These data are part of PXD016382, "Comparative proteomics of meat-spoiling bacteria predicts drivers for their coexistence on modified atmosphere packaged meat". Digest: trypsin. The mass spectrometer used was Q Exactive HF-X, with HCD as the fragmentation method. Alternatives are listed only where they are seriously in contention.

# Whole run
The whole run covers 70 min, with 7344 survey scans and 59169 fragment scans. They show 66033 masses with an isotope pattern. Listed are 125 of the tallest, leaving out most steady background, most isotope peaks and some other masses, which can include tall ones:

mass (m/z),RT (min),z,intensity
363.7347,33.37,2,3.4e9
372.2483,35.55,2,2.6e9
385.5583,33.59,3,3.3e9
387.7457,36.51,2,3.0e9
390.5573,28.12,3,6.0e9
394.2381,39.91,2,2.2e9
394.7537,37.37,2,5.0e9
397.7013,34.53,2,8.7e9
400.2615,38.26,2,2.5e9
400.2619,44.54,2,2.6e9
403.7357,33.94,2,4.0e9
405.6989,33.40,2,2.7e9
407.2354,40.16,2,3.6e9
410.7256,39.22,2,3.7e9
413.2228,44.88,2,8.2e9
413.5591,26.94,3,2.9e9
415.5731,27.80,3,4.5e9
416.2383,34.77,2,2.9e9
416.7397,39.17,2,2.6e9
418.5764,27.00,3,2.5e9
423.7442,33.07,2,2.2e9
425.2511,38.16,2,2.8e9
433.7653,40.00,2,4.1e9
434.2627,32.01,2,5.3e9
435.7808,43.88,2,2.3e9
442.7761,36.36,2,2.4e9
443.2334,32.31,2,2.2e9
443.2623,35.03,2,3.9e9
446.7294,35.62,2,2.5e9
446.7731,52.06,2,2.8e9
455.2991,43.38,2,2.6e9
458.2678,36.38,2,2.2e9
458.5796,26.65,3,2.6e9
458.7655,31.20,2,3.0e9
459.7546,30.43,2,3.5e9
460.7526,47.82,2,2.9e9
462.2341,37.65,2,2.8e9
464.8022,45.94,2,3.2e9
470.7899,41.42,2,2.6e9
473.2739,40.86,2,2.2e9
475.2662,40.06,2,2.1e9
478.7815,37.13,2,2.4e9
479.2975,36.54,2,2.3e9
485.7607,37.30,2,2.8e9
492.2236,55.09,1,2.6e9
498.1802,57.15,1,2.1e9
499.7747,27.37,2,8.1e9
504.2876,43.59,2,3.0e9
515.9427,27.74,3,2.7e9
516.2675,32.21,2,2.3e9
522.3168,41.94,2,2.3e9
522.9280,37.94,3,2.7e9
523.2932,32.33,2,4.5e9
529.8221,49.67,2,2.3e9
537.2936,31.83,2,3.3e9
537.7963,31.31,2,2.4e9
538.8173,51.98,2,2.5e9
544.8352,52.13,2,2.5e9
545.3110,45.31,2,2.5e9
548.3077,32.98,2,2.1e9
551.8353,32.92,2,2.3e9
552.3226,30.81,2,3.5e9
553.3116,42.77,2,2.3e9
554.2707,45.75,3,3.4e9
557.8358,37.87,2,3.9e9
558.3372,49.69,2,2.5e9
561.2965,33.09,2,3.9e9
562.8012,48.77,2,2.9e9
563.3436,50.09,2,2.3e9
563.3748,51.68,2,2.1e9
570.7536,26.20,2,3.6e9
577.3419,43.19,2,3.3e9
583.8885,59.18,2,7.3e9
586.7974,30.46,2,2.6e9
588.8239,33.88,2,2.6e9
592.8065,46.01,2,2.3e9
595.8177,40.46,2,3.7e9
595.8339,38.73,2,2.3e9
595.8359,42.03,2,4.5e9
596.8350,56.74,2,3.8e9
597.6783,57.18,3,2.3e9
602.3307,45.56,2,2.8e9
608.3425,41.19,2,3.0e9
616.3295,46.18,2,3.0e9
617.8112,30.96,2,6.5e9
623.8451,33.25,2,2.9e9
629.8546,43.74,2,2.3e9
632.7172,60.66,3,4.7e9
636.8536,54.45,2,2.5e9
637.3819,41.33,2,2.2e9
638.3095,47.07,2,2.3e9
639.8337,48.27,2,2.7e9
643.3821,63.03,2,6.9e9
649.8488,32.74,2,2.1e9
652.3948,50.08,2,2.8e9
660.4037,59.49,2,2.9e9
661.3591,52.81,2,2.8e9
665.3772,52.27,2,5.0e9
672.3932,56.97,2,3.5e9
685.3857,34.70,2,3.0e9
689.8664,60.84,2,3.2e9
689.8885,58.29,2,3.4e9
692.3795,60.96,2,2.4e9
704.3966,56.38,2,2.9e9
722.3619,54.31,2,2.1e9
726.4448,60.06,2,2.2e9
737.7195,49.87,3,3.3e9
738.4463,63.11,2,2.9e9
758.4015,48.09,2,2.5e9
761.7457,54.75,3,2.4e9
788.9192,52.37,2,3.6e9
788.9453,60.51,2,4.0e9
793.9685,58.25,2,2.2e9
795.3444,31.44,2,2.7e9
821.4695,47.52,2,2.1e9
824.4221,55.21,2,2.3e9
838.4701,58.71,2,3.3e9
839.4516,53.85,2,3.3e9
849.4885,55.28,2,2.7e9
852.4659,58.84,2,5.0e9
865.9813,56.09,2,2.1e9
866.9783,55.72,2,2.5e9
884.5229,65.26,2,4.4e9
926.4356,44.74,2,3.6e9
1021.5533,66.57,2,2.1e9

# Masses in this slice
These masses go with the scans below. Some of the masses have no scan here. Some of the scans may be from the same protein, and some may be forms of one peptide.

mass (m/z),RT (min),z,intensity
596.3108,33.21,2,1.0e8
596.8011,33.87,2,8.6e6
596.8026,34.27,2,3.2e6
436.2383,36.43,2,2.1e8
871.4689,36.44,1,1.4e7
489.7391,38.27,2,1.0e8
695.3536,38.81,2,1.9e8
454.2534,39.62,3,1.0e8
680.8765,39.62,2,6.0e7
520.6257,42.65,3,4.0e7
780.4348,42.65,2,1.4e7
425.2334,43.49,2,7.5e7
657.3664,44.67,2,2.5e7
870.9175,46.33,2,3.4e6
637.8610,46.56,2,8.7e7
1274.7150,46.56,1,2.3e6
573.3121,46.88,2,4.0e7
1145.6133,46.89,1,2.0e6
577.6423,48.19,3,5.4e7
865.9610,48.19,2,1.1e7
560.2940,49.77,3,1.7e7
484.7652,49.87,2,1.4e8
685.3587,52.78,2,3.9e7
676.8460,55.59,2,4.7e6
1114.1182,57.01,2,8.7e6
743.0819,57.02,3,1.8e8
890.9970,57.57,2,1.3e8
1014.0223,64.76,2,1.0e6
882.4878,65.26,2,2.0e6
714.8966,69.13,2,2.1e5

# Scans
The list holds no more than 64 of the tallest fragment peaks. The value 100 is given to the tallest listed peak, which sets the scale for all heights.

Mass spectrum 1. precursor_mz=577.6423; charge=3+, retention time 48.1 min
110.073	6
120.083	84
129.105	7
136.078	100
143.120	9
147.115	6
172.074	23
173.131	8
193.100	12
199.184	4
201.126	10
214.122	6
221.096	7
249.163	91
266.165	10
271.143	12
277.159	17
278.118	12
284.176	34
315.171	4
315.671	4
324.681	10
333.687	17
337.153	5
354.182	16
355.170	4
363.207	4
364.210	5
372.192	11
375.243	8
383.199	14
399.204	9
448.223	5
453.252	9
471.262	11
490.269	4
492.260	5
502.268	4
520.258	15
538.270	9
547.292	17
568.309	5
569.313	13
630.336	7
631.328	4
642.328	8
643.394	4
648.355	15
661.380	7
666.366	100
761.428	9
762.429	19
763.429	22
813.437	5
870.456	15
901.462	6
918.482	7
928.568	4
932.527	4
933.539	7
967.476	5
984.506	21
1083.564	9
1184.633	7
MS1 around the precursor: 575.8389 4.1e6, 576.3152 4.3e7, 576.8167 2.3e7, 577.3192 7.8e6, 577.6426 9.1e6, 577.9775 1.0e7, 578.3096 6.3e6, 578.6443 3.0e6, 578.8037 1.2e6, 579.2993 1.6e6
Putative peptide: YIGNVTVNGFPGIDHK (prob. 0.99)
Source protein: Pyruvate carboxylase (CNY62_02285, A0A1D2LTM3)
Assigned peaks: 110.073: imm(H); 120.083: imm(F); 129.105: y1-H2O; 136.078: imm(Y); 147.115: y1; 172.074: int(GN); 173.131: int(VT-CO); 201.126: int(VT); 214.122: int(NV); 249.163: a2; 266.165: y2-H2O; 271.143: int(GNV); 277.159: b2; 284.176: y2; 315.171: int(NVT); 324.681: y6-H2O^2; 333.687: y6^2; 372.192: int(GNVT); 383.199: int(PGID); 399.204: y3; 448.223: b4; 520.258: int(PGIDH); 547.292: b5; 569.313: y5; 630.336: b6-H2O; 648.355: y6-H2O; 666.366: y6; 813.437: y7; 870.456: y8; 901.462: b9-NH3; 918.482: b9; 967.476: y9-NH3; 984.506: y9; 1083.564: y10; 1184.633: y11

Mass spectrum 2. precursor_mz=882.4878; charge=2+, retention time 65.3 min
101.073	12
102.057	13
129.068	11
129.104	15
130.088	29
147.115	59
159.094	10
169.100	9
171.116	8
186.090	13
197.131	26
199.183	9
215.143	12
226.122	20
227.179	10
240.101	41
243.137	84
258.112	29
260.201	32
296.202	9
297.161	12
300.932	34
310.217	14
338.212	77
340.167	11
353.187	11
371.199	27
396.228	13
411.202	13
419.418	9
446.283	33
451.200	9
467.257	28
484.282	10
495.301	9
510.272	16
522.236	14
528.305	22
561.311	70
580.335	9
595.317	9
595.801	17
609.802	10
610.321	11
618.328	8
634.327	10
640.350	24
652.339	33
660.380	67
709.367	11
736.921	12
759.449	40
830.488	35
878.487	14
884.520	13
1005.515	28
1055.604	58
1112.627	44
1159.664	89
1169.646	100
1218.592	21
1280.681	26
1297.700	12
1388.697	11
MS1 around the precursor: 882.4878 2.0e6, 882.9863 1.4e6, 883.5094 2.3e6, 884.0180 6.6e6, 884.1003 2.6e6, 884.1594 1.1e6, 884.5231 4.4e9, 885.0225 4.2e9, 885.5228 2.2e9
Putative peptide: [Gln->pyro-Glu]-QILEQGGPQAVVDWIK (prob. 0.90)
Source protein: Pyruvate carboxylase (CNY62_02285, A0A1D2LTM3)
Assigned peaks: 101.073: imm(Q); 102.057: imm(E); 129.104: y1-H2O; 130.088: y1-NH3; 147.115: y1; 159.094: imm(W); 171.116: int(AV); 186.090: int(QG); 197.131: a2; 199.183: int(IL-CO); 215.143: int(LE-CO); 226.122: int(PQ); 227.179: int(IL); 240.101: int(EQ-H2O); 243.137: int(LE); 258.112: int(EQ); 260.201: y2; 297.161: int(PQA); 310.217: a3; 338.212: b3; 340.167: int(QGGP); 353.187: int(LEQ-H2O); 371.199: int(LEQ); 396.228: int(PQAV); 446.283: y3; 467.257: b4; 484.282: int(ILEQ); 495.301: int(PQAVV); 528.305: y9^2; 561.311: y4; 595.317: b5; 634.327: b6-H2O; 640.350: y12-H2O^2; 652.339: b6; 660.380: y5; 709.367: b7; 759.449: y6; 830.488: y7; 1005.515: b10; 1055.604: y9; 1112.627: y10; 1169.646: y11; 1280.681: y12-NH3; 1297.700: y12

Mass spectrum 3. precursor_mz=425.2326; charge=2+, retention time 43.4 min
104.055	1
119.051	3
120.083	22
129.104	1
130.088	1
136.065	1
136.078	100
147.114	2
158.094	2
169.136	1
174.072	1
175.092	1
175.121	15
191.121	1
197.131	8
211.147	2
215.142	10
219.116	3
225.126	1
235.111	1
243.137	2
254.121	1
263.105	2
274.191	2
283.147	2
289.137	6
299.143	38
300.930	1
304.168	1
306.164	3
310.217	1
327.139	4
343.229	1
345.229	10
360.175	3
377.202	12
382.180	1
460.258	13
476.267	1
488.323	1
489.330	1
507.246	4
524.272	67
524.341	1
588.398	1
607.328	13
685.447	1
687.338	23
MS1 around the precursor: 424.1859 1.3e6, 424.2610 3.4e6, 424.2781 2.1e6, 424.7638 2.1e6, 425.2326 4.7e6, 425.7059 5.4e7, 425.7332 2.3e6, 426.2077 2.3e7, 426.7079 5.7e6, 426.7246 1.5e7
Putative peptide: ELFDAVR (prob. 0.90)
Source protein: Pyruvate carboxylase (CNY62_02285, A0A1D2LTM3)
Assigned peaks: 120.083: imm(F); 158.094: y1-NH3; 175.121: y1; 215.142: a2; 225.126: b2-H2O; 243.137: b2; 274.191: y2; 304.168: y5^2; 345.229: y3; 460.258: y4; 607.328: y5

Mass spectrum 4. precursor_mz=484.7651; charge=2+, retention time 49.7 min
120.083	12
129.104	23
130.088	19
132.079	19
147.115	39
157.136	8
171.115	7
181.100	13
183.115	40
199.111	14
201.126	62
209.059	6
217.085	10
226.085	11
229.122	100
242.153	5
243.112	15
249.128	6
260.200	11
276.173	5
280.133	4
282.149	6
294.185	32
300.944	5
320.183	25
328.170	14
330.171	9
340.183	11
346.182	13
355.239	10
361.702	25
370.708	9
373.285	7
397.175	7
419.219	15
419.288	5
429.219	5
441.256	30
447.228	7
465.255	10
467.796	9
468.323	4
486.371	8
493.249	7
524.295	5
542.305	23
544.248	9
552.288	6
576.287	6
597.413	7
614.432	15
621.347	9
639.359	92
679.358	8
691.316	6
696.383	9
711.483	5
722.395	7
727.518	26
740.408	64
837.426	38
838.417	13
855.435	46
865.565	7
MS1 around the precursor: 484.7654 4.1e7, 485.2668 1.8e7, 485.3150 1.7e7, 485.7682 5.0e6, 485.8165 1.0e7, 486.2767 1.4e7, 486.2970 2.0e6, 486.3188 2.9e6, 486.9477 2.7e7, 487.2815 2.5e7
Putative peptide: LDTPTFFK (prob. 0.99)
Source protein: Pyruvate carboxylase (CNY62_02285, A0A1D2LTM3)
Assigned peaks: 120.083: imm(F); 129.104: y1-H2O; 130.088: y1-NH3; 147.115: y1; 171.115: int(TP-CO); 181.100: int(TP-H2O); 199.111: int(TP); 201.126: a2; 217.085: int(DT); 229.122: b2; 249.128: int(TF); 276.173: y2-H2O; 294.185: y2; 320.183: y5^2; 328.170: int(PTF-H2O); 330.171: b3; 346.182: int(PTF); 361.702: y6-H2O^2; 370.708: y6^2; 419.219: y7-H2O^2; 441.256: y3; 447.228: int(TPTF); 493.249: int(PTFF); 524.295: y4-H2O; 542.305: y4; 621.347: y5-H2O; 639.359: y5; 722.395: y6-H2O; 740.408: y6; 837.426: y7-H2O; 838.417: y7-NH3; 855.435: y7

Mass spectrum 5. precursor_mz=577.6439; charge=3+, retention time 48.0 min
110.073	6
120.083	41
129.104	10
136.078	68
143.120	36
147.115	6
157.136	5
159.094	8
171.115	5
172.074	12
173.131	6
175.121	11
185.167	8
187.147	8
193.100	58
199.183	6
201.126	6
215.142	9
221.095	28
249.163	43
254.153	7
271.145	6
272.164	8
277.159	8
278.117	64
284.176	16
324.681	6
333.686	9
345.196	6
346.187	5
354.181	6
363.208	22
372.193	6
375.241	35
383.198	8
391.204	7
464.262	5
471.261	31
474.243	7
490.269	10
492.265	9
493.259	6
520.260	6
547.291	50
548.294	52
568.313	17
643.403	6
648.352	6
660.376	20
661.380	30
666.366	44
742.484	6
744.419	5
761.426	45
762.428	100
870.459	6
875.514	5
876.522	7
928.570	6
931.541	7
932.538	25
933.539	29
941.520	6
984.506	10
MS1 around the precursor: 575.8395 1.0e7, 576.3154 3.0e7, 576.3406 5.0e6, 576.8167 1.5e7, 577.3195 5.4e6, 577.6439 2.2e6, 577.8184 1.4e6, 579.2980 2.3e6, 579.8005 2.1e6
Same precursor as scan 1 and at about the same time. Recurring here: scan 1's b2, b5, y1, y2, y6, y6^2, y8 and y9.
Putative peptide: YIGNVTVNGFPGIDHK (prob. 0.90)
Source protein: Pyruvate carboxylase (CNY62_02285, A0A1D2LTM3)
Assigned peaks: 110.073: imm(H); 120.083: imm(F); 129.104: y1-H2O; 136.078: imm(Y); 147.115: y1; 249.163: a2; 271.145: int(GNV); 277.159: b2; 284.176: y2; 324.681: y6-H2O^2; 333.686: y6^2; 372.193: int(GNVT); 383.198: int(PGID); 520.260: int(PGIDH); 547.291: b5; 648.352: y6-H2O; 666.366: y6; 870.459: y8; 984.506: y9

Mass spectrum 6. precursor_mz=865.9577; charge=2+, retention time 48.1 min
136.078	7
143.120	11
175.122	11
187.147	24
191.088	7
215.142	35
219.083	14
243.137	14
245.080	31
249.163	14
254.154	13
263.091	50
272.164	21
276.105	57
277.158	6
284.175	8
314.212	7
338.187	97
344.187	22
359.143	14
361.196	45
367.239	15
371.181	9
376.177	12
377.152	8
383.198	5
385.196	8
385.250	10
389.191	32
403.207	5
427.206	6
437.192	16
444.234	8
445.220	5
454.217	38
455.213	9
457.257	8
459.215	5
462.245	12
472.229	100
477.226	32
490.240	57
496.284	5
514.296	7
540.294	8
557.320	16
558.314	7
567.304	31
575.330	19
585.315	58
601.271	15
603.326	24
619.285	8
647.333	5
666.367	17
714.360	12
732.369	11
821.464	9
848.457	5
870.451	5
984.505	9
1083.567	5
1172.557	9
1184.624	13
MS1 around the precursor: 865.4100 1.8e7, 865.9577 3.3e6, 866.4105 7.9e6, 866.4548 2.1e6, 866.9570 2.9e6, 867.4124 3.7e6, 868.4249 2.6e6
The same neutral mass as scan 1, at another charge and at about the same time. Shared peaks include scan 1's b2, y2, y6, y8, y9, y10 and y11.
Putative peptide: YIGNVTVNGFPGIDHK (prob. 0.90)
Source protein: Pyruvate carboxylase (CNY62_02285, A0A1D2LTM3)
Assigned peaks: 136.078: imm(Y); 249.163: a2; 277.158: b2; 284.175: y2; 666.367: y6; 870.451: y8; 984.505: y9; 1083.567: y10; 1184.624: y11

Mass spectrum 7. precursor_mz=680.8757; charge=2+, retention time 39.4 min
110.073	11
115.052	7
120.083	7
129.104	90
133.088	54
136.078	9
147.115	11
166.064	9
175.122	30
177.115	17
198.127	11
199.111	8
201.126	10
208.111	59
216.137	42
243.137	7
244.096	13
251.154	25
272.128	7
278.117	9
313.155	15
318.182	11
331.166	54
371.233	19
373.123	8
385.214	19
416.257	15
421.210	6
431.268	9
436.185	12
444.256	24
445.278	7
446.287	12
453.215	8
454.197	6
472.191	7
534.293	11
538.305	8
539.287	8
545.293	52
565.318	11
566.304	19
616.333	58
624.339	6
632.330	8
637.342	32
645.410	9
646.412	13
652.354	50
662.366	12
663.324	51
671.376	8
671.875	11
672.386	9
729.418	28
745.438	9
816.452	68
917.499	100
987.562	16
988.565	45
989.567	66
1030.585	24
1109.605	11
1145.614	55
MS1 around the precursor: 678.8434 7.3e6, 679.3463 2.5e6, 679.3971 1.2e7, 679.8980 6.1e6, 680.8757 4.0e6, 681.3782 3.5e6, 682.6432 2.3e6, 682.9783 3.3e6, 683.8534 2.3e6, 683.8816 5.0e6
Putative peptide: SKDITSIAPAMAR (prob. 0.99)
Source protein: Pyruvate carboxylase (CNY62_02285, A0A1D2LTM3)
Assigned peaks: 175.122: y1; 198.127: b2-H2O; 199.111: b2-NH3; 201.126: int(SI); 216.137: b2; 313.155: b3-H2O; 331.166: b3; 416.257: a4; 444.256: b4; 616.333: y6; 632.330: b6; 671.875: prec-H2O^2; 729.418: y7; 816.452: b8; 917.499: y9; 1030.585: y10; 1145.614: y11

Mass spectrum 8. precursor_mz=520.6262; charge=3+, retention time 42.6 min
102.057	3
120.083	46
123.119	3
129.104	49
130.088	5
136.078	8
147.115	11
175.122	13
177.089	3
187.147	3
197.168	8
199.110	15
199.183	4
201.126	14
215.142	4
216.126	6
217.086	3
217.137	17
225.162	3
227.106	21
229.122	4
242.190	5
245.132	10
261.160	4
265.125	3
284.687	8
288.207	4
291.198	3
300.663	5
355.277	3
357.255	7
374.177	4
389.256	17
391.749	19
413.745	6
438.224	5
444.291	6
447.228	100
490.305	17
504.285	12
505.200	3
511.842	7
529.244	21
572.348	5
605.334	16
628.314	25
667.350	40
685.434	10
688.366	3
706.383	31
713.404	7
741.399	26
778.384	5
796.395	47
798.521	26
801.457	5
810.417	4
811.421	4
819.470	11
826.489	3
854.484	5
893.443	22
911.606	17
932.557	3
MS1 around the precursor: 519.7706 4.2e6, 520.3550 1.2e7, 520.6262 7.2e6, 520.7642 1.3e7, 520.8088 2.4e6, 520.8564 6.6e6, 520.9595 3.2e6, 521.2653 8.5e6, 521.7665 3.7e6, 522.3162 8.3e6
Putative peptide: ERNEVLLTDTTLR (prob. 0.99)
Source protein: Pyruvate carboxylase (CNY62_02285, A0A1D2LTM3)
Assigned peaks: 102.057: a1; 175.122: y1; 265.125: b4^2; 288.207: y2; 389.256: y3; 490.305: y4; 529.244: b4; 605.334: y5; 628.314: b5; 688.366: y6-H2O; 706.383: y6; 713.404: a6; 741.399: b6; 801.457: y7-H2O; 819.470: y7; 826.489: a7; 854.484: b7; 932.557: y8
Looks chimeric with: FPEYDTLR [z=2] - 245.132: b2; 374.177: b3; 504.285: y4; 667.350: y5; 796.395: y6; 893.443: y7

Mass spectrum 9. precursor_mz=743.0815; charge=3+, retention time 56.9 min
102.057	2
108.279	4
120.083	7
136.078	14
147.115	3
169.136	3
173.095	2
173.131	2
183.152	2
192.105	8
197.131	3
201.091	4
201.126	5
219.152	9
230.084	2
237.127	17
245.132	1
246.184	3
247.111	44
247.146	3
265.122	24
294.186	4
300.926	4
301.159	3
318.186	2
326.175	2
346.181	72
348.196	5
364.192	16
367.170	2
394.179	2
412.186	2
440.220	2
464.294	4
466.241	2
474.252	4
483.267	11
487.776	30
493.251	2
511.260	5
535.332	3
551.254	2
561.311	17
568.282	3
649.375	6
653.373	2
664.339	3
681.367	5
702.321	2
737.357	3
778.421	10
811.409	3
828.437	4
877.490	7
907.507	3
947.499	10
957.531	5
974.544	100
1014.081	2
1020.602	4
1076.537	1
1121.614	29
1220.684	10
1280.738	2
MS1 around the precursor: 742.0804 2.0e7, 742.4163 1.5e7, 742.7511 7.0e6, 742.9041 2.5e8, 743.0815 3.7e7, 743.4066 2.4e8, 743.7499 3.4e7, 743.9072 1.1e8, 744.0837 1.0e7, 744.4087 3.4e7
Putative peptide: EAITVRPGTLLEPINFDDVK (prob. 0.90)
Source protein: Pyruvate carboxylase (CNY62_02285, A0A1D2LTM3)
Assigned peaks: 102.057: a1; 120.083: imm(F); 147.115: y1; 173.095: a2; 201.091: b2; 246.184: y2; 474.252: y8^2; 653.373: b6-NH3; 737.357: y6; 907.507: b9-H2O; 947.499: y8; 957.531: y17^2; 1014.081: y18^2; 1020.602: b10-H2O; 1076.537: y9; 1280.738: b12
Looks chimeric with: YTVFPVENAGIFK [z=2] - 265.122: b2; 294.186: y2; 364.192: b3; 464.294: y4; 511.260: b4; 535.332: y5; 649.375: y6; 778.421: y7; 877.490: y8; 974.544: y9; 1121.614: y10; 1220.684: y11

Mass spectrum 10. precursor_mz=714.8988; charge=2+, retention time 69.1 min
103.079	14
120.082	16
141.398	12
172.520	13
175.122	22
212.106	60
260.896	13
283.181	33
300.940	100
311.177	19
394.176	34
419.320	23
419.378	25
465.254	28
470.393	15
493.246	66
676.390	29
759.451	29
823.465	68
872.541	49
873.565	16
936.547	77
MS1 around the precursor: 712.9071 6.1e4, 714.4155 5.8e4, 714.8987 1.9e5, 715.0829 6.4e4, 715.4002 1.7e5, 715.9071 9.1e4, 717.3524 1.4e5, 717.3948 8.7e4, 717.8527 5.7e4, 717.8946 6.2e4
Putative peptide: [Gln->pyro-Glu]-QAPNVLFQM[Oxidation]LLR (prob. 0.90)
Source protein: Pyruvate carboxylase (CNY62_02285, A0A1D2LTM3)
Assigned peaks: 120.082: imm(F); 175.122: y1; 212.106: int(PN); 311.177: int(PNV); 394.176: b4; 465.254: a5; 493.246: b5; 676.390: y5; 823.465: y6; 872.541: y7-CH4SO; 936.547: y7

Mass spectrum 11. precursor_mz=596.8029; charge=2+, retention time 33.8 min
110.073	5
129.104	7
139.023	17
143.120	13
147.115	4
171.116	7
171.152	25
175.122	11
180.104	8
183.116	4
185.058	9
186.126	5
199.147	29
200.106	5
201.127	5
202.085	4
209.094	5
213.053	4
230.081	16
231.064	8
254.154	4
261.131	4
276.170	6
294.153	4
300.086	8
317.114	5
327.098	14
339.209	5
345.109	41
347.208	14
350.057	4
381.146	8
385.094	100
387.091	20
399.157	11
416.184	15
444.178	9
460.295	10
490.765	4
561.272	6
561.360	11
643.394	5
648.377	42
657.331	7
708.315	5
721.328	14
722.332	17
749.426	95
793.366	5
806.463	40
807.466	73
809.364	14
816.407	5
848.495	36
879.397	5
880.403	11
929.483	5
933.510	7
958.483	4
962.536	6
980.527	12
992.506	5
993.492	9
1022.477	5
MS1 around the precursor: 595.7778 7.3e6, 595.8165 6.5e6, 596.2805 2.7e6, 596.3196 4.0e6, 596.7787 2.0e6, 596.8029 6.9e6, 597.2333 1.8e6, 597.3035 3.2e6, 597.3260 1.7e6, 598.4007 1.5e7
Putative peptide: DNN[Deamidated]VTSTIATR (prob. 0.50) or DN[Deamidated]NVTSTIATR (prob. 0.50)
Localization is not certain.
Source protein: Pyruvate carboxylase (CNY62_02285, A0A1D2LTM3)
Assigned peaks, assuming the first: 175.122: y1; 202.085: a2; 213.053: b2-NH3; 230.081: b2; 276.170: y2; 317.114: a3; 327.098: b3-H2O; 345.109: b3; 347.208: y3; 416.184: a4; 444.178: b4; 460.295: y4; 648.377: y6; 749.426: y7; 848.495: y8

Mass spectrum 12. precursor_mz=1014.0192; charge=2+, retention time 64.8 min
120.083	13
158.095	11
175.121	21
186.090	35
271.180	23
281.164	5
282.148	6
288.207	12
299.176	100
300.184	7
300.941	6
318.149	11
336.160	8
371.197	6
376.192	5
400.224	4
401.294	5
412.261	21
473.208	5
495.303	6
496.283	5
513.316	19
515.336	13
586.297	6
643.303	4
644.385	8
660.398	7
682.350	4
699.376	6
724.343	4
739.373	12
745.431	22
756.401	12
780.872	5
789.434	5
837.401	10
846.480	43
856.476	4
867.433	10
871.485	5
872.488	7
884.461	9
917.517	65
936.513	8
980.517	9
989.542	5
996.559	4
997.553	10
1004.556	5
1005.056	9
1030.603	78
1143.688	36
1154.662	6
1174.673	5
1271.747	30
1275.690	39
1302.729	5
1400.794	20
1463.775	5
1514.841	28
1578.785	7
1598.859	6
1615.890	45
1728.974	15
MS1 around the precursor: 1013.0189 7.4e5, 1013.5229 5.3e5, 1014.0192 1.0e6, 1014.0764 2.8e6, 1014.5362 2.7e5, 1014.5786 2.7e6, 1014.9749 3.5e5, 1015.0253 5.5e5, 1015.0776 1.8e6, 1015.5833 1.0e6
Putative peptide: TSFIDSTPELFEFPQLR (prob. 0.99)
Source protein: Pyruvate carboxylase (CNY62_02285, A0A1D2LTM3)
Assigned peaks: 120.083: imm(F); 158.095: y1-NH3; 175.121: y1; 271.180: y2-NH3; 288.207: y2; 318.149: b3-H2O; 336.160: b3; 513.316: y4; 660.398: y5; 789.434: y6; 936.513: y7; 1275.690: y10; 1463.775: y12

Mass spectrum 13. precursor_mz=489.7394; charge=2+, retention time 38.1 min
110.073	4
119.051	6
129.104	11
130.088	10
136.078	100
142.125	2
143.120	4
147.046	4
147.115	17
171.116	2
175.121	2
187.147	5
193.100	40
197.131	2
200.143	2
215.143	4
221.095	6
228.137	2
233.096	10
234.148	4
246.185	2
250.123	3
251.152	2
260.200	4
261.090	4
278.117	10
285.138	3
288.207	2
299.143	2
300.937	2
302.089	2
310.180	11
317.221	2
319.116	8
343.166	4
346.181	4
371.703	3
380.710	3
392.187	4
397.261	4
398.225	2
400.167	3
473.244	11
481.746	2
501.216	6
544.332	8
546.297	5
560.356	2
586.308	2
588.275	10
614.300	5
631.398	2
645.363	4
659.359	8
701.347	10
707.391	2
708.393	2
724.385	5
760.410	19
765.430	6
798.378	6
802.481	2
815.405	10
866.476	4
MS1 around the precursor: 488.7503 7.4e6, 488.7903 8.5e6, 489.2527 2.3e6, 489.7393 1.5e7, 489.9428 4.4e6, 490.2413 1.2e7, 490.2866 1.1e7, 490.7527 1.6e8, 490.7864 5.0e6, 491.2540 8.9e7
Putative peptide: YNIDYYK (prob. 0.99)
Source protein: Pyruvate carboxylase (CNY62_02285, A0A1D2LTM3)
Assigned peaks: 129.104: y1-H2O; 130.088: y1-NH3; 136.078: imm(Y); 147.115: y1; 200.143: int(NI-CO); 228.137: int(NI); 250.123: a2; 261.090: b2-NH3; 278.117: b2; 310.180: y2; 343.166: int(NID); 392.187: int(IDY); 473.244: y3; 588.275: y4; 798.378: y6-NH3; 815.405: y6

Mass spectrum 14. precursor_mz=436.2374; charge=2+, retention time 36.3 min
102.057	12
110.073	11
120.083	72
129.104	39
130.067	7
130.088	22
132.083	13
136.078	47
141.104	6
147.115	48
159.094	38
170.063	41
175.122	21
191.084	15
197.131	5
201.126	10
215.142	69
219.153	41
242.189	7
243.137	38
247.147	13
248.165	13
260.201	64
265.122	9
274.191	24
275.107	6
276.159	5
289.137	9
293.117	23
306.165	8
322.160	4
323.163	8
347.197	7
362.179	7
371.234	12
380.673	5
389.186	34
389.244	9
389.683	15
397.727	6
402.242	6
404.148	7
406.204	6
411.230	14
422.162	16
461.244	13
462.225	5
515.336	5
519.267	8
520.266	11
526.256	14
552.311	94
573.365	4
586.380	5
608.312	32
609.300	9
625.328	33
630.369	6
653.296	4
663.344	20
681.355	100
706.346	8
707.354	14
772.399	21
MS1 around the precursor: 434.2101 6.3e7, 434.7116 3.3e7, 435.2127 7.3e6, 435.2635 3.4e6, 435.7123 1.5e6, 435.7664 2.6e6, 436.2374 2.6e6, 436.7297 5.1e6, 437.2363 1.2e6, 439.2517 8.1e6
Putative peptide: VFVDYTK (prob. 0.99)
Source protein: Pyruvate carboxylase (CNY62_02285, A0A1D2LTM3)
Assigned peaks: 120.083: imm(F); 129.104: y1-H2O; 130.088: y1-NH3; 136.078: imm(Y); 147.115: y1; 219.153: a2; 247.147: b2; 248.165: y2; 362.179: int(FVD); 411.230: y3; 461.244: b4; 526.256: y4; 625.328: y5; 707.354: b6-H2O; 772.399: y6

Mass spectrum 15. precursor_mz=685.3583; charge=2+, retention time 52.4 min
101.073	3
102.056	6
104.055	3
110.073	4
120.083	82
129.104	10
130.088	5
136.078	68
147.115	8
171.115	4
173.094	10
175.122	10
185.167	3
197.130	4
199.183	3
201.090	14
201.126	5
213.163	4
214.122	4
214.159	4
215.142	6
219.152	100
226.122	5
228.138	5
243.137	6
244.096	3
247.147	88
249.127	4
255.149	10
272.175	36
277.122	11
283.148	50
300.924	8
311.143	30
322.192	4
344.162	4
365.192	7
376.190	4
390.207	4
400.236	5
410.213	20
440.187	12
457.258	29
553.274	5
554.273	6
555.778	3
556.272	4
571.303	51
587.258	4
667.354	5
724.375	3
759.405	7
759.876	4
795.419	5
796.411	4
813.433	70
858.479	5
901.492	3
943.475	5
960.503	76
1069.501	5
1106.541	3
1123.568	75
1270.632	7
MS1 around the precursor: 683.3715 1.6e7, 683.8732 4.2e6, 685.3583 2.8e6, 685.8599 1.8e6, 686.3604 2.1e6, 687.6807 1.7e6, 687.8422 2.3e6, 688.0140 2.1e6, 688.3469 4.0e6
Putative peptide: VFYFELNGQPR (prob. 0.99)
Source protein: Pyruvate carboxylase (CNY62_02285, A0A1D2LTM3)
Assigned peaks: 101.073: imm(Q); 102.056: imm(E); 120.083: imm(F); 136.078: imm(Y); 175.122: y1; 215.142: int(EL-CO); 219.152: a2; 226.122: int(QP); 228.138: int(LN); 243.137: int(EL); 247.147: b2; 249.127: int(FE-CO); 255.149: y2-NH3; 272.175: y2; 277.122: int(FE); 283.148: int(FY-CO); 311.143: int(FY); 390.207: int(FEL); 400.236: y3; 410.213: b3; 440.187: int(YFE); 457.258: y4; 553.274: int(YFEL); 554.273: y5-NH3; 571.303: y5; 587.258: int(FYFE); 667.354: y6-NH3; 795.419: y7-H2O; 796.411: y7-NH3; 813.433: y7; 943.475: y8-NH3; 960.503: y8; 1106.541: y9-NH3; 1123.568: y9; 1270.632: y10

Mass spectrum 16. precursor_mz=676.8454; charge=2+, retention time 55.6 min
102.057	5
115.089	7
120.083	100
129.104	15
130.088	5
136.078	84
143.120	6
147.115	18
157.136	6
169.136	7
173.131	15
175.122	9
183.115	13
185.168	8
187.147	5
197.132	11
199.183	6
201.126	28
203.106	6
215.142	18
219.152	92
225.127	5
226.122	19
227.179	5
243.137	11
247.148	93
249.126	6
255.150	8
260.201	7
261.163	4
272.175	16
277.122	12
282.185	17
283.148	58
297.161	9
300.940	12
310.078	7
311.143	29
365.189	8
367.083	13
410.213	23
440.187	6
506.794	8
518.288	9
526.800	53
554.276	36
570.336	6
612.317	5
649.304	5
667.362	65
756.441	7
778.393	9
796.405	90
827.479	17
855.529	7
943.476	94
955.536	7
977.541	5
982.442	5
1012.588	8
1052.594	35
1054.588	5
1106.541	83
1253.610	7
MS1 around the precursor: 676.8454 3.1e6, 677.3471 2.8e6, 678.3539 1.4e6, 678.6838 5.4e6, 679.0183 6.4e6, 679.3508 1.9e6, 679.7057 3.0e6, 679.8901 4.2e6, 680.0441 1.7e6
Putative peptide: VFYFELN[Ammonia-loss]GQPR (prob. 0.50) or VFYFELNGQ[Ammonia-loss]PR (prob. 0.25)
Localization is not certain.
Source protein: Pyruvate carboxylase (CNY62_02285, A0A1D2LTM3), if the peptide is right
Assigned peaks, assuming the first: 102.057: imm(E); 120.083: imm(F); 136.078: imm(Y); 175.122: y1; 215.142: int(EL-CO); 219.152: a2; 225.127: int(EL-H2O); 226.122: int(QP); 243.137: int(EL); 247.148: b2; 249.126: int(FE-CO); 255.150: y2-NH3; 272.175: y2; 277.122: int(FE); 283.148: int(FY-CO); 311.143: int(FY); 410.213: b3; 440.187: int(YFE); 554.276: y5; 667.362: y6; 778.393: y7-H2O; 796.405: y7; 943.476: y8; 1106.541: y9; 1253.610: y10

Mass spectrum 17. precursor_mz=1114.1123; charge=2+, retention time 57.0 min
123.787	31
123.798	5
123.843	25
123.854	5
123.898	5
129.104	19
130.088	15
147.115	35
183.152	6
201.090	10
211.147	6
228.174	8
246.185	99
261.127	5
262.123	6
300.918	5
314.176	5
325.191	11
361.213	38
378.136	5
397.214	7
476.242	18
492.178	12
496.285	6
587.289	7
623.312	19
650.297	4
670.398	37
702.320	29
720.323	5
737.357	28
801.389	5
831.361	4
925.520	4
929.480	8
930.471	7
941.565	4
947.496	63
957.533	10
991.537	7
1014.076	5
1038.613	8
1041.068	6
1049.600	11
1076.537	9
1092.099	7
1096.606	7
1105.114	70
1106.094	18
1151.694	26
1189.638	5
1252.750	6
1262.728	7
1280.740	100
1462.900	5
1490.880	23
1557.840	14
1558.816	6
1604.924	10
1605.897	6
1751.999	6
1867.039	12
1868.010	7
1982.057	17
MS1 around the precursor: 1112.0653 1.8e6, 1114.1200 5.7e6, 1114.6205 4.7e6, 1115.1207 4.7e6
Same neutral mass as scan 9, in a different charge state and at about the same time. The peaks in common include that scan's b12, y1, y2, y6, y8, y9, y17^2 and y18^2.
Putative peptide: EAITVRPGTLLEPINFDDVK (prob. 0.90)
Source protein: Pyruvate carboxylase (CNY62_02285, A0A1D2LTM3)
Assigned peaks: 129.104: y1-H2O; 130.088: y1-NH3; 147.115: y1; 183.152: int(PI-CO); 201.090: b2; 211.147: int(PI); 228.174: y2-H2O; 246.185: y2; 262.123: int(NF); 314.176: b3; 325.191: int(PIN); 361.213: y3; 378.136: int(FDD); 397.214: b4-H2O; 476.242: y4; 492.178: int(NFDD); 496.285: b5-H2O; 587.289: int(PINFD); 623.312: y5; 670.398: b6; 702.320: int(PINFDD); 737.357: y6; 925.520: b9; 929.480: y8-H2O; 930.471: y8-NH3; 947.496: y8; 957.533: y17^2; 991.537: b18^2; 1014.076: y18^2; 1038.613: b10; 1041.068: b19^2; 1049.600: y19^2; 1076.537: y9; 1105.114: prec-H2O^2; 1151.694: b11; 1189.638: y10; 1252.750: a12; 1262.728: b12-H2O; 1280.740: b12; 1490.880: b14; 1557.840: y14; 1604.924: b15; 1751.999: b16; 1867.039: b17; 1982.057: b18

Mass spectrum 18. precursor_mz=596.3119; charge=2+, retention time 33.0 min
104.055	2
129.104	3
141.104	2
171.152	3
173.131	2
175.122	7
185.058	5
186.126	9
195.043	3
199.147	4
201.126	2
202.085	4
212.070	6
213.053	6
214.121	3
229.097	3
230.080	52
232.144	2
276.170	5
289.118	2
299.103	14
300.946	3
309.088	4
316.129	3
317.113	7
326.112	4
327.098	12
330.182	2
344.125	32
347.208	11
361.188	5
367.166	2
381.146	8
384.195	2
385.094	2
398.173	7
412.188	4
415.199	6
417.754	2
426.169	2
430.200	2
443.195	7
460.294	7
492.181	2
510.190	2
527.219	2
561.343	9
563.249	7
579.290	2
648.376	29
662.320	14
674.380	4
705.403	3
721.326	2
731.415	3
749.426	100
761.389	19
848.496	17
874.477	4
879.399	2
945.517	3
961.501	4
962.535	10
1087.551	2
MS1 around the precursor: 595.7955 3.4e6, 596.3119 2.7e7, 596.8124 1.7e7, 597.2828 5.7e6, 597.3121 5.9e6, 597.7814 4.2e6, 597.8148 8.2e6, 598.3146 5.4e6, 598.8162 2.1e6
Putative peptide: DNNVTSTIATR (prob. 0.99)
Source protein: Pyruvate carboxylase (CNY62_02285, A0A1D2LTM3)
Assigned peaks: 173.131: int(VT-CO); 175.122: y1; 186.126: int(NV-CO); 201.126: int(VT); 202.085: a2; 212.070: b2-H2O; 213.053: b2-NH3; 214.121: int(NV); 229.097: int(NN); 230.080: b2; 276.170: y2; 316.129: a3; 326.112: b3-H2O; 327.098: b3-NH3; 330.182: y3-NH3; 344.125: b3; 347.208: y3; 415.199: a4; 426.169: b4-NH3; 443.195: b4; 460.294: y4; 527.219: b5-NH3; 561.343: y5; 648.376: y6; 731.415: y7-H2O; 749.426: y7; 848.496: y8; 945.517: y9-NH3; 962.535: y9
Looks chimeric with: DNSIVVSDEGR [z=2] - 232.144: y2; 317.113: b3; 361.188: y3; 430.200: b4; 563.249: y5; 662.320: y6; 761.389: y7; 874.477: y8

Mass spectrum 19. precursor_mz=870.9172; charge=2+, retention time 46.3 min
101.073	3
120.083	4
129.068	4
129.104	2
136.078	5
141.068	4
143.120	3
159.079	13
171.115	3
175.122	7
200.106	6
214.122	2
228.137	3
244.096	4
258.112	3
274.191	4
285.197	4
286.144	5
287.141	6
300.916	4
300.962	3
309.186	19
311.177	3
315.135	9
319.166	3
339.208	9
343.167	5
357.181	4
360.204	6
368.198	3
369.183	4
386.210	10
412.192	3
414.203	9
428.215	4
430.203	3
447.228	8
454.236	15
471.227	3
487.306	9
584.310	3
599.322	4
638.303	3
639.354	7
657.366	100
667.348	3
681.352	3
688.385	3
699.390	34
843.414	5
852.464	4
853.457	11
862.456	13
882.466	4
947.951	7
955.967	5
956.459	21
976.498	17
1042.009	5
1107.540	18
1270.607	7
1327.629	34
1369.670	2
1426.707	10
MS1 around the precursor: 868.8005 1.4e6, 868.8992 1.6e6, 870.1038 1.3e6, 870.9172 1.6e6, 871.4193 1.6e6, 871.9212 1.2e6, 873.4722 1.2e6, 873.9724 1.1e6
Putative peptide: GAN[Deamidated]AVGYMNYPDNVVR (prob. 0.98)
Source protein: Pyruvate carboxylase (CNY62_02285, A0A1D2LTM3)
Assigned peaks: 101.073: a2; 129.068: b2; 136.078: imm(Y); 175.122: y1; 228.137: int(AVG); 244.096: b3; 258.112: int(AN[Deamidated]A); 274.191: y2; 286.144: int(N[Deamidated]AV); 287.141: a4; 315.135: b4; 343.167: int(N[Deamidated]AVG); 357.181: int(AN[Deamidated]AV); 386.210: a5; 414.203: b5; 471.227: b6; 487.306: y4; 699.390: y6; 862.456: y7; 976.498: y8; 1107.540: y9; 1270.607: y10; 1327.629: y11; 1426.707: y12

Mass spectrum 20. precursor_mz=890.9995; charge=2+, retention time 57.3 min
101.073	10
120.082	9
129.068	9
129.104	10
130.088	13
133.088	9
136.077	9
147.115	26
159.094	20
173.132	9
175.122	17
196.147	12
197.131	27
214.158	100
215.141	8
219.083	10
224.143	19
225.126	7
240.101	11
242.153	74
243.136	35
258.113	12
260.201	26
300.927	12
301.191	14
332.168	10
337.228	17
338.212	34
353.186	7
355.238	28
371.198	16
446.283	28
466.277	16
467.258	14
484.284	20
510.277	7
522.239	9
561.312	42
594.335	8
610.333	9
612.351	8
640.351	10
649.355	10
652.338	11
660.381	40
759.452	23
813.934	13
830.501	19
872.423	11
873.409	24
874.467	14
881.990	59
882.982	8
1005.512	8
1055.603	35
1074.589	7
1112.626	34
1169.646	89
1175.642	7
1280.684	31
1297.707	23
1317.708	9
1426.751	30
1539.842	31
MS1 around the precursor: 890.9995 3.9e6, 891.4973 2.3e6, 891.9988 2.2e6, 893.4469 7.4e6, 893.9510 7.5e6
Relative to scan 2, this peptide measures about 17.02 Da heavier. Shared peaks include that scan's y3, y4, y5, y6, y9, y10, y11 and y12. Moved by the same mass: scan 2's b3 to 355.238, b4 to 484.284.
Putative peptide: QILEQGGPQAVVDWIK (prob. 0.99)
Source protein: Pyruvate carboxylase (CNY62_02285, A0A1D2LTM3)
Assigned peaks: 101.073: a1; 129.104: y1-H2O; 130.088: y1-NH3; 147.115: y1; 159.094: imm(W); 214.158: a2; 215.141: int(LE-CO); 224.143: b2-H2O; 225.126: b2-NH3; 240.101: int(EQ-H2O); 242.153: b2; 243.136: int(LE); 258.113: int(EQ); 260.201: y2; 337.228: b3-H2O; 338.212: b3-NH3; 353.186: int(LEQ-H2O); 355.238: b3; 371.198: int(LEQ); 446.283: y3; 466.277: b4-H2O; 467.258: b4-NH3; 484.284: b4; 561.312: y4; 594.335: b5-H2O; 640.351: y12-H2O^2; 649.355: y12^2; 652.338: b6-NH3; 660.381: y5; 759.452: y6; 881.990: prec-H2O^2; 1005.512: b10-NH3; 1055.603: y9; 1112.626: y10; 1169.646: y11; 1280.684: y12-NH3; 1297.707: y12; 1317.708: b13-H2O; 1426.751: y13; 1539.842: y14

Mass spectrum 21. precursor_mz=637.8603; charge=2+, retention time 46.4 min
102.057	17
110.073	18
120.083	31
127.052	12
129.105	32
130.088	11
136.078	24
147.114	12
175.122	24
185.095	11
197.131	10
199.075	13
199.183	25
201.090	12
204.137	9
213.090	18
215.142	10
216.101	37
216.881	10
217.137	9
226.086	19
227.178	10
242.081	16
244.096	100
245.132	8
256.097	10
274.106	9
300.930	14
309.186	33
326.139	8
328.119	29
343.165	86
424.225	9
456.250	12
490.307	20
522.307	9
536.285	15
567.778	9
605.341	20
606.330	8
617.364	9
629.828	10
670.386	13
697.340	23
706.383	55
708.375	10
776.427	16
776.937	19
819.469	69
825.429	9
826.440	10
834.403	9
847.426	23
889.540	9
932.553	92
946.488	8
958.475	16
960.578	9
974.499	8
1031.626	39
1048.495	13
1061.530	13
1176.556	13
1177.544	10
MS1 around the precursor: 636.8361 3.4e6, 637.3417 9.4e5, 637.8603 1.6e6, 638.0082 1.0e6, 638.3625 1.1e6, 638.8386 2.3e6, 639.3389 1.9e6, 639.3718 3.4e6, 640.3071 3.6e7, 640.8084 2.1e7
Relative to scan 8, the neutral mass is about 285.15 Da lighter. Shared peaks include that scan's y1, y4, y6, y7 and y8. Moved by the same mass: that scan's b4 to 244.096 (b2 here), b5 to 343.165 (b3 here), b6 to 456.250 (b4 here).
Putative peptide: NEVLLTDTTLR (prob. 0.99)
Source protein: Pyruvate carboxylase (CNY62_02285, A0A1D2LTM3)
Assigned peaks: 102.057: imm(E); 175.122: y1; 197.131: int(LT-H2O); 199.183: int(LL-CO); 215.142: int(LT); 216.101: a2; 226.086: b2-H2O; 227.178: int(LL); 244.096: b2; 326.139: b3-NH3; 343.165: b3; 456.250: b4; 490.307: y4; 670.386: b6; 706.383: y6; 819.469: y7; 932.553: y8; 1031.626: y9

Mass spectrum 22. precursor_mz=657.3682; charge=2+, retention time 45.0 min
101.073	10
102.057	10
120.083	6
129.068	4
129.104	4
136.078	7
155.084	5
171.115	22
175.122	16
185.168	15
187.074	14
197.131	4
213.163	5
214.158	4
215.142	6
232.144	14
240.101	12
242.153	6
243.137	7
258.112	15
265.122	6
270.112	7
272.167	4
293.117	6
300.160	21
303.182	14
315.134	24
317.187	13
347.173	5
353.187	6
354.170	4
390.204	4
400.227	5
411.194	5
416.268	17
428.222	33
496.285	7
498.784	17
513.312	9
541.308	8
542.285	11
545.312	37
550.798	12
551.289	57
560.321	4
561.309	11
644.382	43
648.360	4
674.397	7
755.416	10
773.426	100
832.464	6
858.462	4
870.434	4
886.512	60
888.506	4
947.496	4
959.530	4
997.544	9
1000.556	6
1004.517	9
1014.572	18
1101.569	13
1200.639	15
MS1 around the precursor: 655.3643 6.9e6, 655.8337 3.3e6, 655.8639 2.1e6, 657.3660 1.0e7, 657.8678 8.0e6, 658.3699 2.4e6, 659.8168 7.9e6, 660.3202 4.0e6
Putative peptide: LGEQIEVEIQR (prob. 0.99)
Source protein: Pyruvate carboxylase (CNY62_02285, A0A1D2LTM3)
Assigned peaks: 101.073: imm(Q); 102.057: imm(E); 171.115: b2; 175.122: y1; 187.074: int(GE); 214.158: int(QI-CO); 215.142: int(IE-CO); 240.101: int(EQ-H2O); 242.153: int(QI); 243.137: int(IE); 258.112: int(EQ); 272.167: a3; 300.160: b3; 303.182: y2; 315.134: int(GEQ); 400.227: a4; 411.194: b4-NH3; 416.268: y3; 428.222: b4; 498.784: y8-H2O^2; 513.312: a5; 541.308: b5; 545.312: y4; 644.382: y5; 648.360: prec-H2O^2; 755.416: y6-H2O; 773.426: y6; 886.512: y7; 997.544: y8-NH3; 1014.572: y8; 1200.639: y10

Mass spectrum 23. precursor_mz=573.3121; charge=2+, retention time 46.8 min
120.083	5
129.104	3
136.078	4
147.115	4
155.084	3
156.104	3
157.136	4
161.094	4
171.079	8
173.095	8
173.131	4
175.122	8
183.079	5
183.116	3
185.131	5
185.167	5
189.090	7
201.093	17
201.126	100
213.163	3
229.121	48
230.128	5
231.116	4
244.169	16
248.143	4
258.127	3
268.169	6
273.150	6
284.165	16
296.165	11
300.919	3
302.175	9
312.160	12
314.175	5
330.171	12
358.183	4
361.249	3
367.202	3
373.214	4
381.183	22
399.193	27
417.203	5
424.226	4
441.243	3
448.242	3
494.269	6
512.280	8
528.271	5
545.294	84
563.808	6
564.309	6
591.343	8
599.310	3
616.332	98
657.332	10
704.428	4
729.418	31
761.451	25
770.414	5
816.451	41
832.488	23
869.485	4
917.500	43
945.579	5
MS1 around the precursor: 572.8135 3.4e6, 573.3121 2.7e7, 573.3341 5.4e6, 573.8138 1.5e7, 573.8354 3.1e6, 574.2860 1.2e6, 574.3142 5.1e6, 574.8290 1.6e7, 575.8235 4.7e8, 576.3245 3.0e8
Against scan 7, the neutral mass is about 215.13 Da lighter. Recurring here: that scan's y1, y6, y7 and y9. Shifted by that mass: scan 7's b4 to 229.121 (b2 here), b6 to 417.203 (b4 here).
Putative peptide: DITSIAPAMAR (prob. 0.99)
Source protein: Pyruvate carboxylase (CNY62_02285, A0A1D2LTM3)
Assigned peaks: 157.136: int(IA-CO); 161.094: int(TS-CO); 171.079: int(TS-H2O); 175.122: y1; 185.131: int(IA); 189.090: int(TS); 201.126: a2; 229.121: b2; 273.150: y5^2; 302.175: a3; 312.160: b3-H2O; 330.171: b3; 373.214: int(TSIA); 399.193: b4-H2O; 417.203: b4; 448.242: y4; 512.280: b5-H2O; 528.271: y5-NH3; 545.294: y5; 564.309: prec-H2O^2; 599.310: y6-NH3; 616.332: y6; 729.418: y7; 816.451: y8; 917.500: y9
Looks chimeric with: EAIAGLTETLK [z=2] - 147.115: y1; 314.175: b3; 361.249: y3; 591.343: y5; 704.428: y6; 761.451: y7; 832.488: y8; 945.579: y9

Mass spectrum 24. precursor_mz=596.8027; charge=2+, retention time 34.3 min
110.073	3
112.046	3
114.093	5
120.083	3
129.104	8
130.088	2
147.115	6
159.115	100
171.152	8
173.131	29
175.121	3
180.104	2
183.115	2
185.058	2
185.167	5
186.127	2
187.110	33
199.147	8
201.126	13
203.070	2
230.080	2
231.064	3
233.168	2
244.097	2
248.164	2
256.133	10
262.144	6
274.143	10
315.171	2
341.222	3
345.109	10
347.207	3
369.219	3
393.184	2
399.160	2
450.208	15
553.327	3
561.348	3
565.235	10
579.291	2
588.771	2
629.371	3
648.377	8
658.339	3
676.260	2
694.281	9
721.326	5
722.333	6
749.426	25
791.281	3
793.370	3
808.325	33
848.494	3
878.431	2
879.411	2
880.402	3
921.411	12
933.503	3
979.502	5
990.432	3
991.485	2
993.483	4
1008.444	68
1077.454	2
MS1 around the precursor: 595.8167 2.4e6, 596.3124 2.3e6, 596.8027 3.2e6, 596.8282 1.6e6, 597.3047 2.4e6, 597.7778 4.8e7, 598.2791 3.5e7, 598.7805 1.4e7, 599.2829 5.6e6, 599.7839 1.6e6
Compared with scan 18, this peptide measures about 0.98 Da heavier. Shared peaks include that scan's y1, y3, y5, y6, y7 and y8. Moved by the same mass: scan 18's b2 to 231.064, b3 to 345.109.
Putative peptide: DN[Deamidated]NVTSTIATR (prob. 0.60) or DNN[Deamidated]VTSTIATR (prob. 0.20)
Localization is not certain.
Source protein: Pyruvate carboxylase (CNY62_02285, A0A1D2LTM3), if the peptide is right
Assigned peaks, assuming the first: 175.121: y1; 203.070: a2; 231.064: b2; 345.109: b3; 347.207: y3; 561.348: y5; 648.377: y6; 749.426: y7; 848.494: y8

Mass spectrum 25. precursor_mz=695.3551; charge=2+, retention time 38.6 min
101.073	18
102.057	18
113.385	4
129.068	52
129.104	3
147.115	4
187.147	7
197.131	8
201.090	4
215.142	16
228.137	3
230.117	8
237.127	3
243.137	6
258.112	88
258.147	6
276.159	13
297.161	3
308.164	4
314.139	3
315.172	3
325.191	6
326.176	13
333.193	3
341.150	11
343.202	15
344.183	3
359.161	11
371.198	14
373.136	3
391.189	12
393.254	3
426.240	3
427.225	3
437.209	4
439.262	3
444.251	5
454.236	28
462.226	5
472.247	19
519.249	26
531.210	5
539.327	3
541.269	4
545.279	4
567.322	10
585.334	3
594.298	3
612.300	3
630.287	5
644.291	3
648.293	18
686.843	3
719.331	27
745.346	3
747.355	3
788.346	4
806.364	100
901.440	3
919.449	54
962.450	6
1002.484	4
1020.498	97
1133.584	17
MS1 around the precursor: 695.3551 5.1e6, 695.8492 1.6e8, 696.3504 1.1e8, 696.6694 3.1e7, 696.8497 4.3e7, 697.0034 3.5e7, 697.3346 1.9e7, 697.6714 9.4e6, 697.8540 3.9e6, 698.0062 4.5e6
Putative peptide: LNSISQAMPDGTR (prob. 0.90)
Source protein: Pyruvate carboxylase (CNY62_02285, A0A1D2LTM3)
Assigned peaks: 101.073: imm(Q); 228.137: b2; 297.161: b3-H2O; 315.172: b3; 333.193: y3; 545.279: y5; 686.843: prec-NH3^2; 747.355: y7; 962.450: y9
Looks chimeric with: GAEITISAEGADEK [z=2] - 129.068: b2; 147.115: y1; 258.112: b3; 276.159: y2; 371.198: b4; 391.189: y3; 462.226: y4; 472.247: b5; 519.249: y5; 585.334: b6; 648.293: y6; 719.331: y7; 806.364: y8; 919.449: y9; 1020.498: y10; 1133.584: y11

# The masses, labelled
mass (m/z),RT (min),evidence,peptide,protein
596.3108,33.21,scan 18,DNNVTSTIATR,Pyruvate carboxylase (A0A1D2LTM3)
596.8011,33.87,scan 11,DNN[Deamidated]VTSTIATR (site uncertain),Pyruvate carboxylase (A0A1D2LTM3)
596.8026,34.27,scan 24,DN[Deamidated]NVTSTIATR (uncertain),"Pyruvate carboxylase (A0A1D2LTM3), if the peptide is right"
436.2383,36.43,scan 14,VFVDYTK,Pyruvate carboxylase (A0A1D2LTM3)
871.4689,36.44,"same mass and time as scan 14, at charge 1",VFVDYTK,Pyruvate carboxylase (A0A1D2LTM3)
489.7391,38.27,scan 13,YNIDYYK,Pyruvate carboxylase (A0A1D2LTM3)
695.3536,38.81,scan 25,LNSISQAMPDGTR,Pyruvate carboxylase (A0A1D2LTM3)
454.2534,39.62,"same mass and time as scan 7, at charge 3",SKDITSIAPAMAR,Pyruvate carboxylase (A0A1D2LTM3)
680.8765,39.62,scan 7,SKDITSIAPAMAR,Pyruvate carboxylase (A0A1D2LTM3)
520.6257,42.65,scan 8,ERNEVLLTDTTLR,Pyruvate carboxylase (A0A1D2LTM3)
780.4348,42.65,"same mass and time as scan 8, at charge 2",ERNEVLLTDTTLR,Pyruvate carboxylase (A0A1D2LTM3)
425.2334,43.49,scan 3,ELFDAVR,Pyruvate carboxylase (A0A1D2LTM3)
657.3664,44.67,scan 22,LGEQIEVEIQR,Pyruvate carboxylase (A0A1D2LTM3)
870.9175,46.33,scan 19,GAN[Deamidated]AVGYMNYPDNVVR,Pyruvate carboxylase (A0A1D2LTM3)
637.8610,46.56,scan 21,NEVLLTDTTLR,Pyruvate carboxylase (A0A1D2LTM3)
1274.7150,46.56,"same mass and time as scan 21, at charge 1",NEVLLTDTTLR,Pyruvate carboxylase (A0A1D2LTM3)
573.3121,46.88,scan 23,DITSIAPAMAR,Pyruvate carboxylase (A0A1D2LTM3)
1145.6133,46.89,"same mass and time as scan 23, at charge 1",DITSIAPAMAR,Pyruvate carboxylase (A0A1D2LTM3)
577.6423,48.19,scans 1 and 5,YIGNVTVNGFPGIDHK,Pyruvate carboxylase (A0A1D2LTM3)
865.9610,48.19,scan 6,YIGNVTVNGFPGIDHK,Pyruvate carboxylase (A0A1D2LTM3)
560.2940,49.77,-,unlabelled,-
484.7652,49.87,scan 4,LDTPTFFK,Pyruvate carboxylase (A0A1D2LTM3)
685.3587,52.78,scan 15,VFYFELNGQPR,Pyruvate carboxylase (A0A1D2LTM3)
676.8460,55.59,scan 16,VFYFELN[Ammonia-loss]GQPR (only a guess),"Pyruvate carboxylase (A0A1D2LTM3), if the peptide is right"
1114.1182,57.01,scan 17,EAITVRPGTLLEPINFDDVK,Pyruvate carboxylase (A0A1D2LTM3)
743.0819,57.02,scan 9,EAITVRPGTLLEPINFDDVK,Pyruvate carboxylase (A0A1D2LTM3)
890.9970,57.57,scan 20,QILEQGGPQAVVDWIK,Pyruvate carboxylase (A0A1D2LTM3)
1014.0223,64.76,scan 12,TSFIDSTPELFEFPQLR,Pyruvate carboxylase (A0A1D2LTM3)
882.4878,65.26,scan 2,[Gln->pyro-Glu]-QILEQGGPQAVVDWIK,Pyruvate carboxylase (A0A1D2LTM3)
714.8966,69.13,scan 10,[Gln->pyro-Glu]-QAPNVLFQM[Oxidation]LLR,Pyruvate carboxylase (A0A1D2LTM3)

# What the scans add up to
- Scans 1, 2, 3, 4, 5, 6, 7, 8, 9, 10, 11, 12, 13, 14, 15, 17, 18, 19, 20, 21, 22, 23 and 25: 18 peptides of Pyruvate carboxylase (CNY62_02285, A0A1D2LTM3). These scans cover residues 447-463, 472-487, 490-496, 512-540, 553-565, 602-629, 687-693, 938-957, 982-988, 999-1006, 1010-1020, 1028-1051 and 1057-1067 of its 1144 residues. Scans 16 and 24 may belong here too.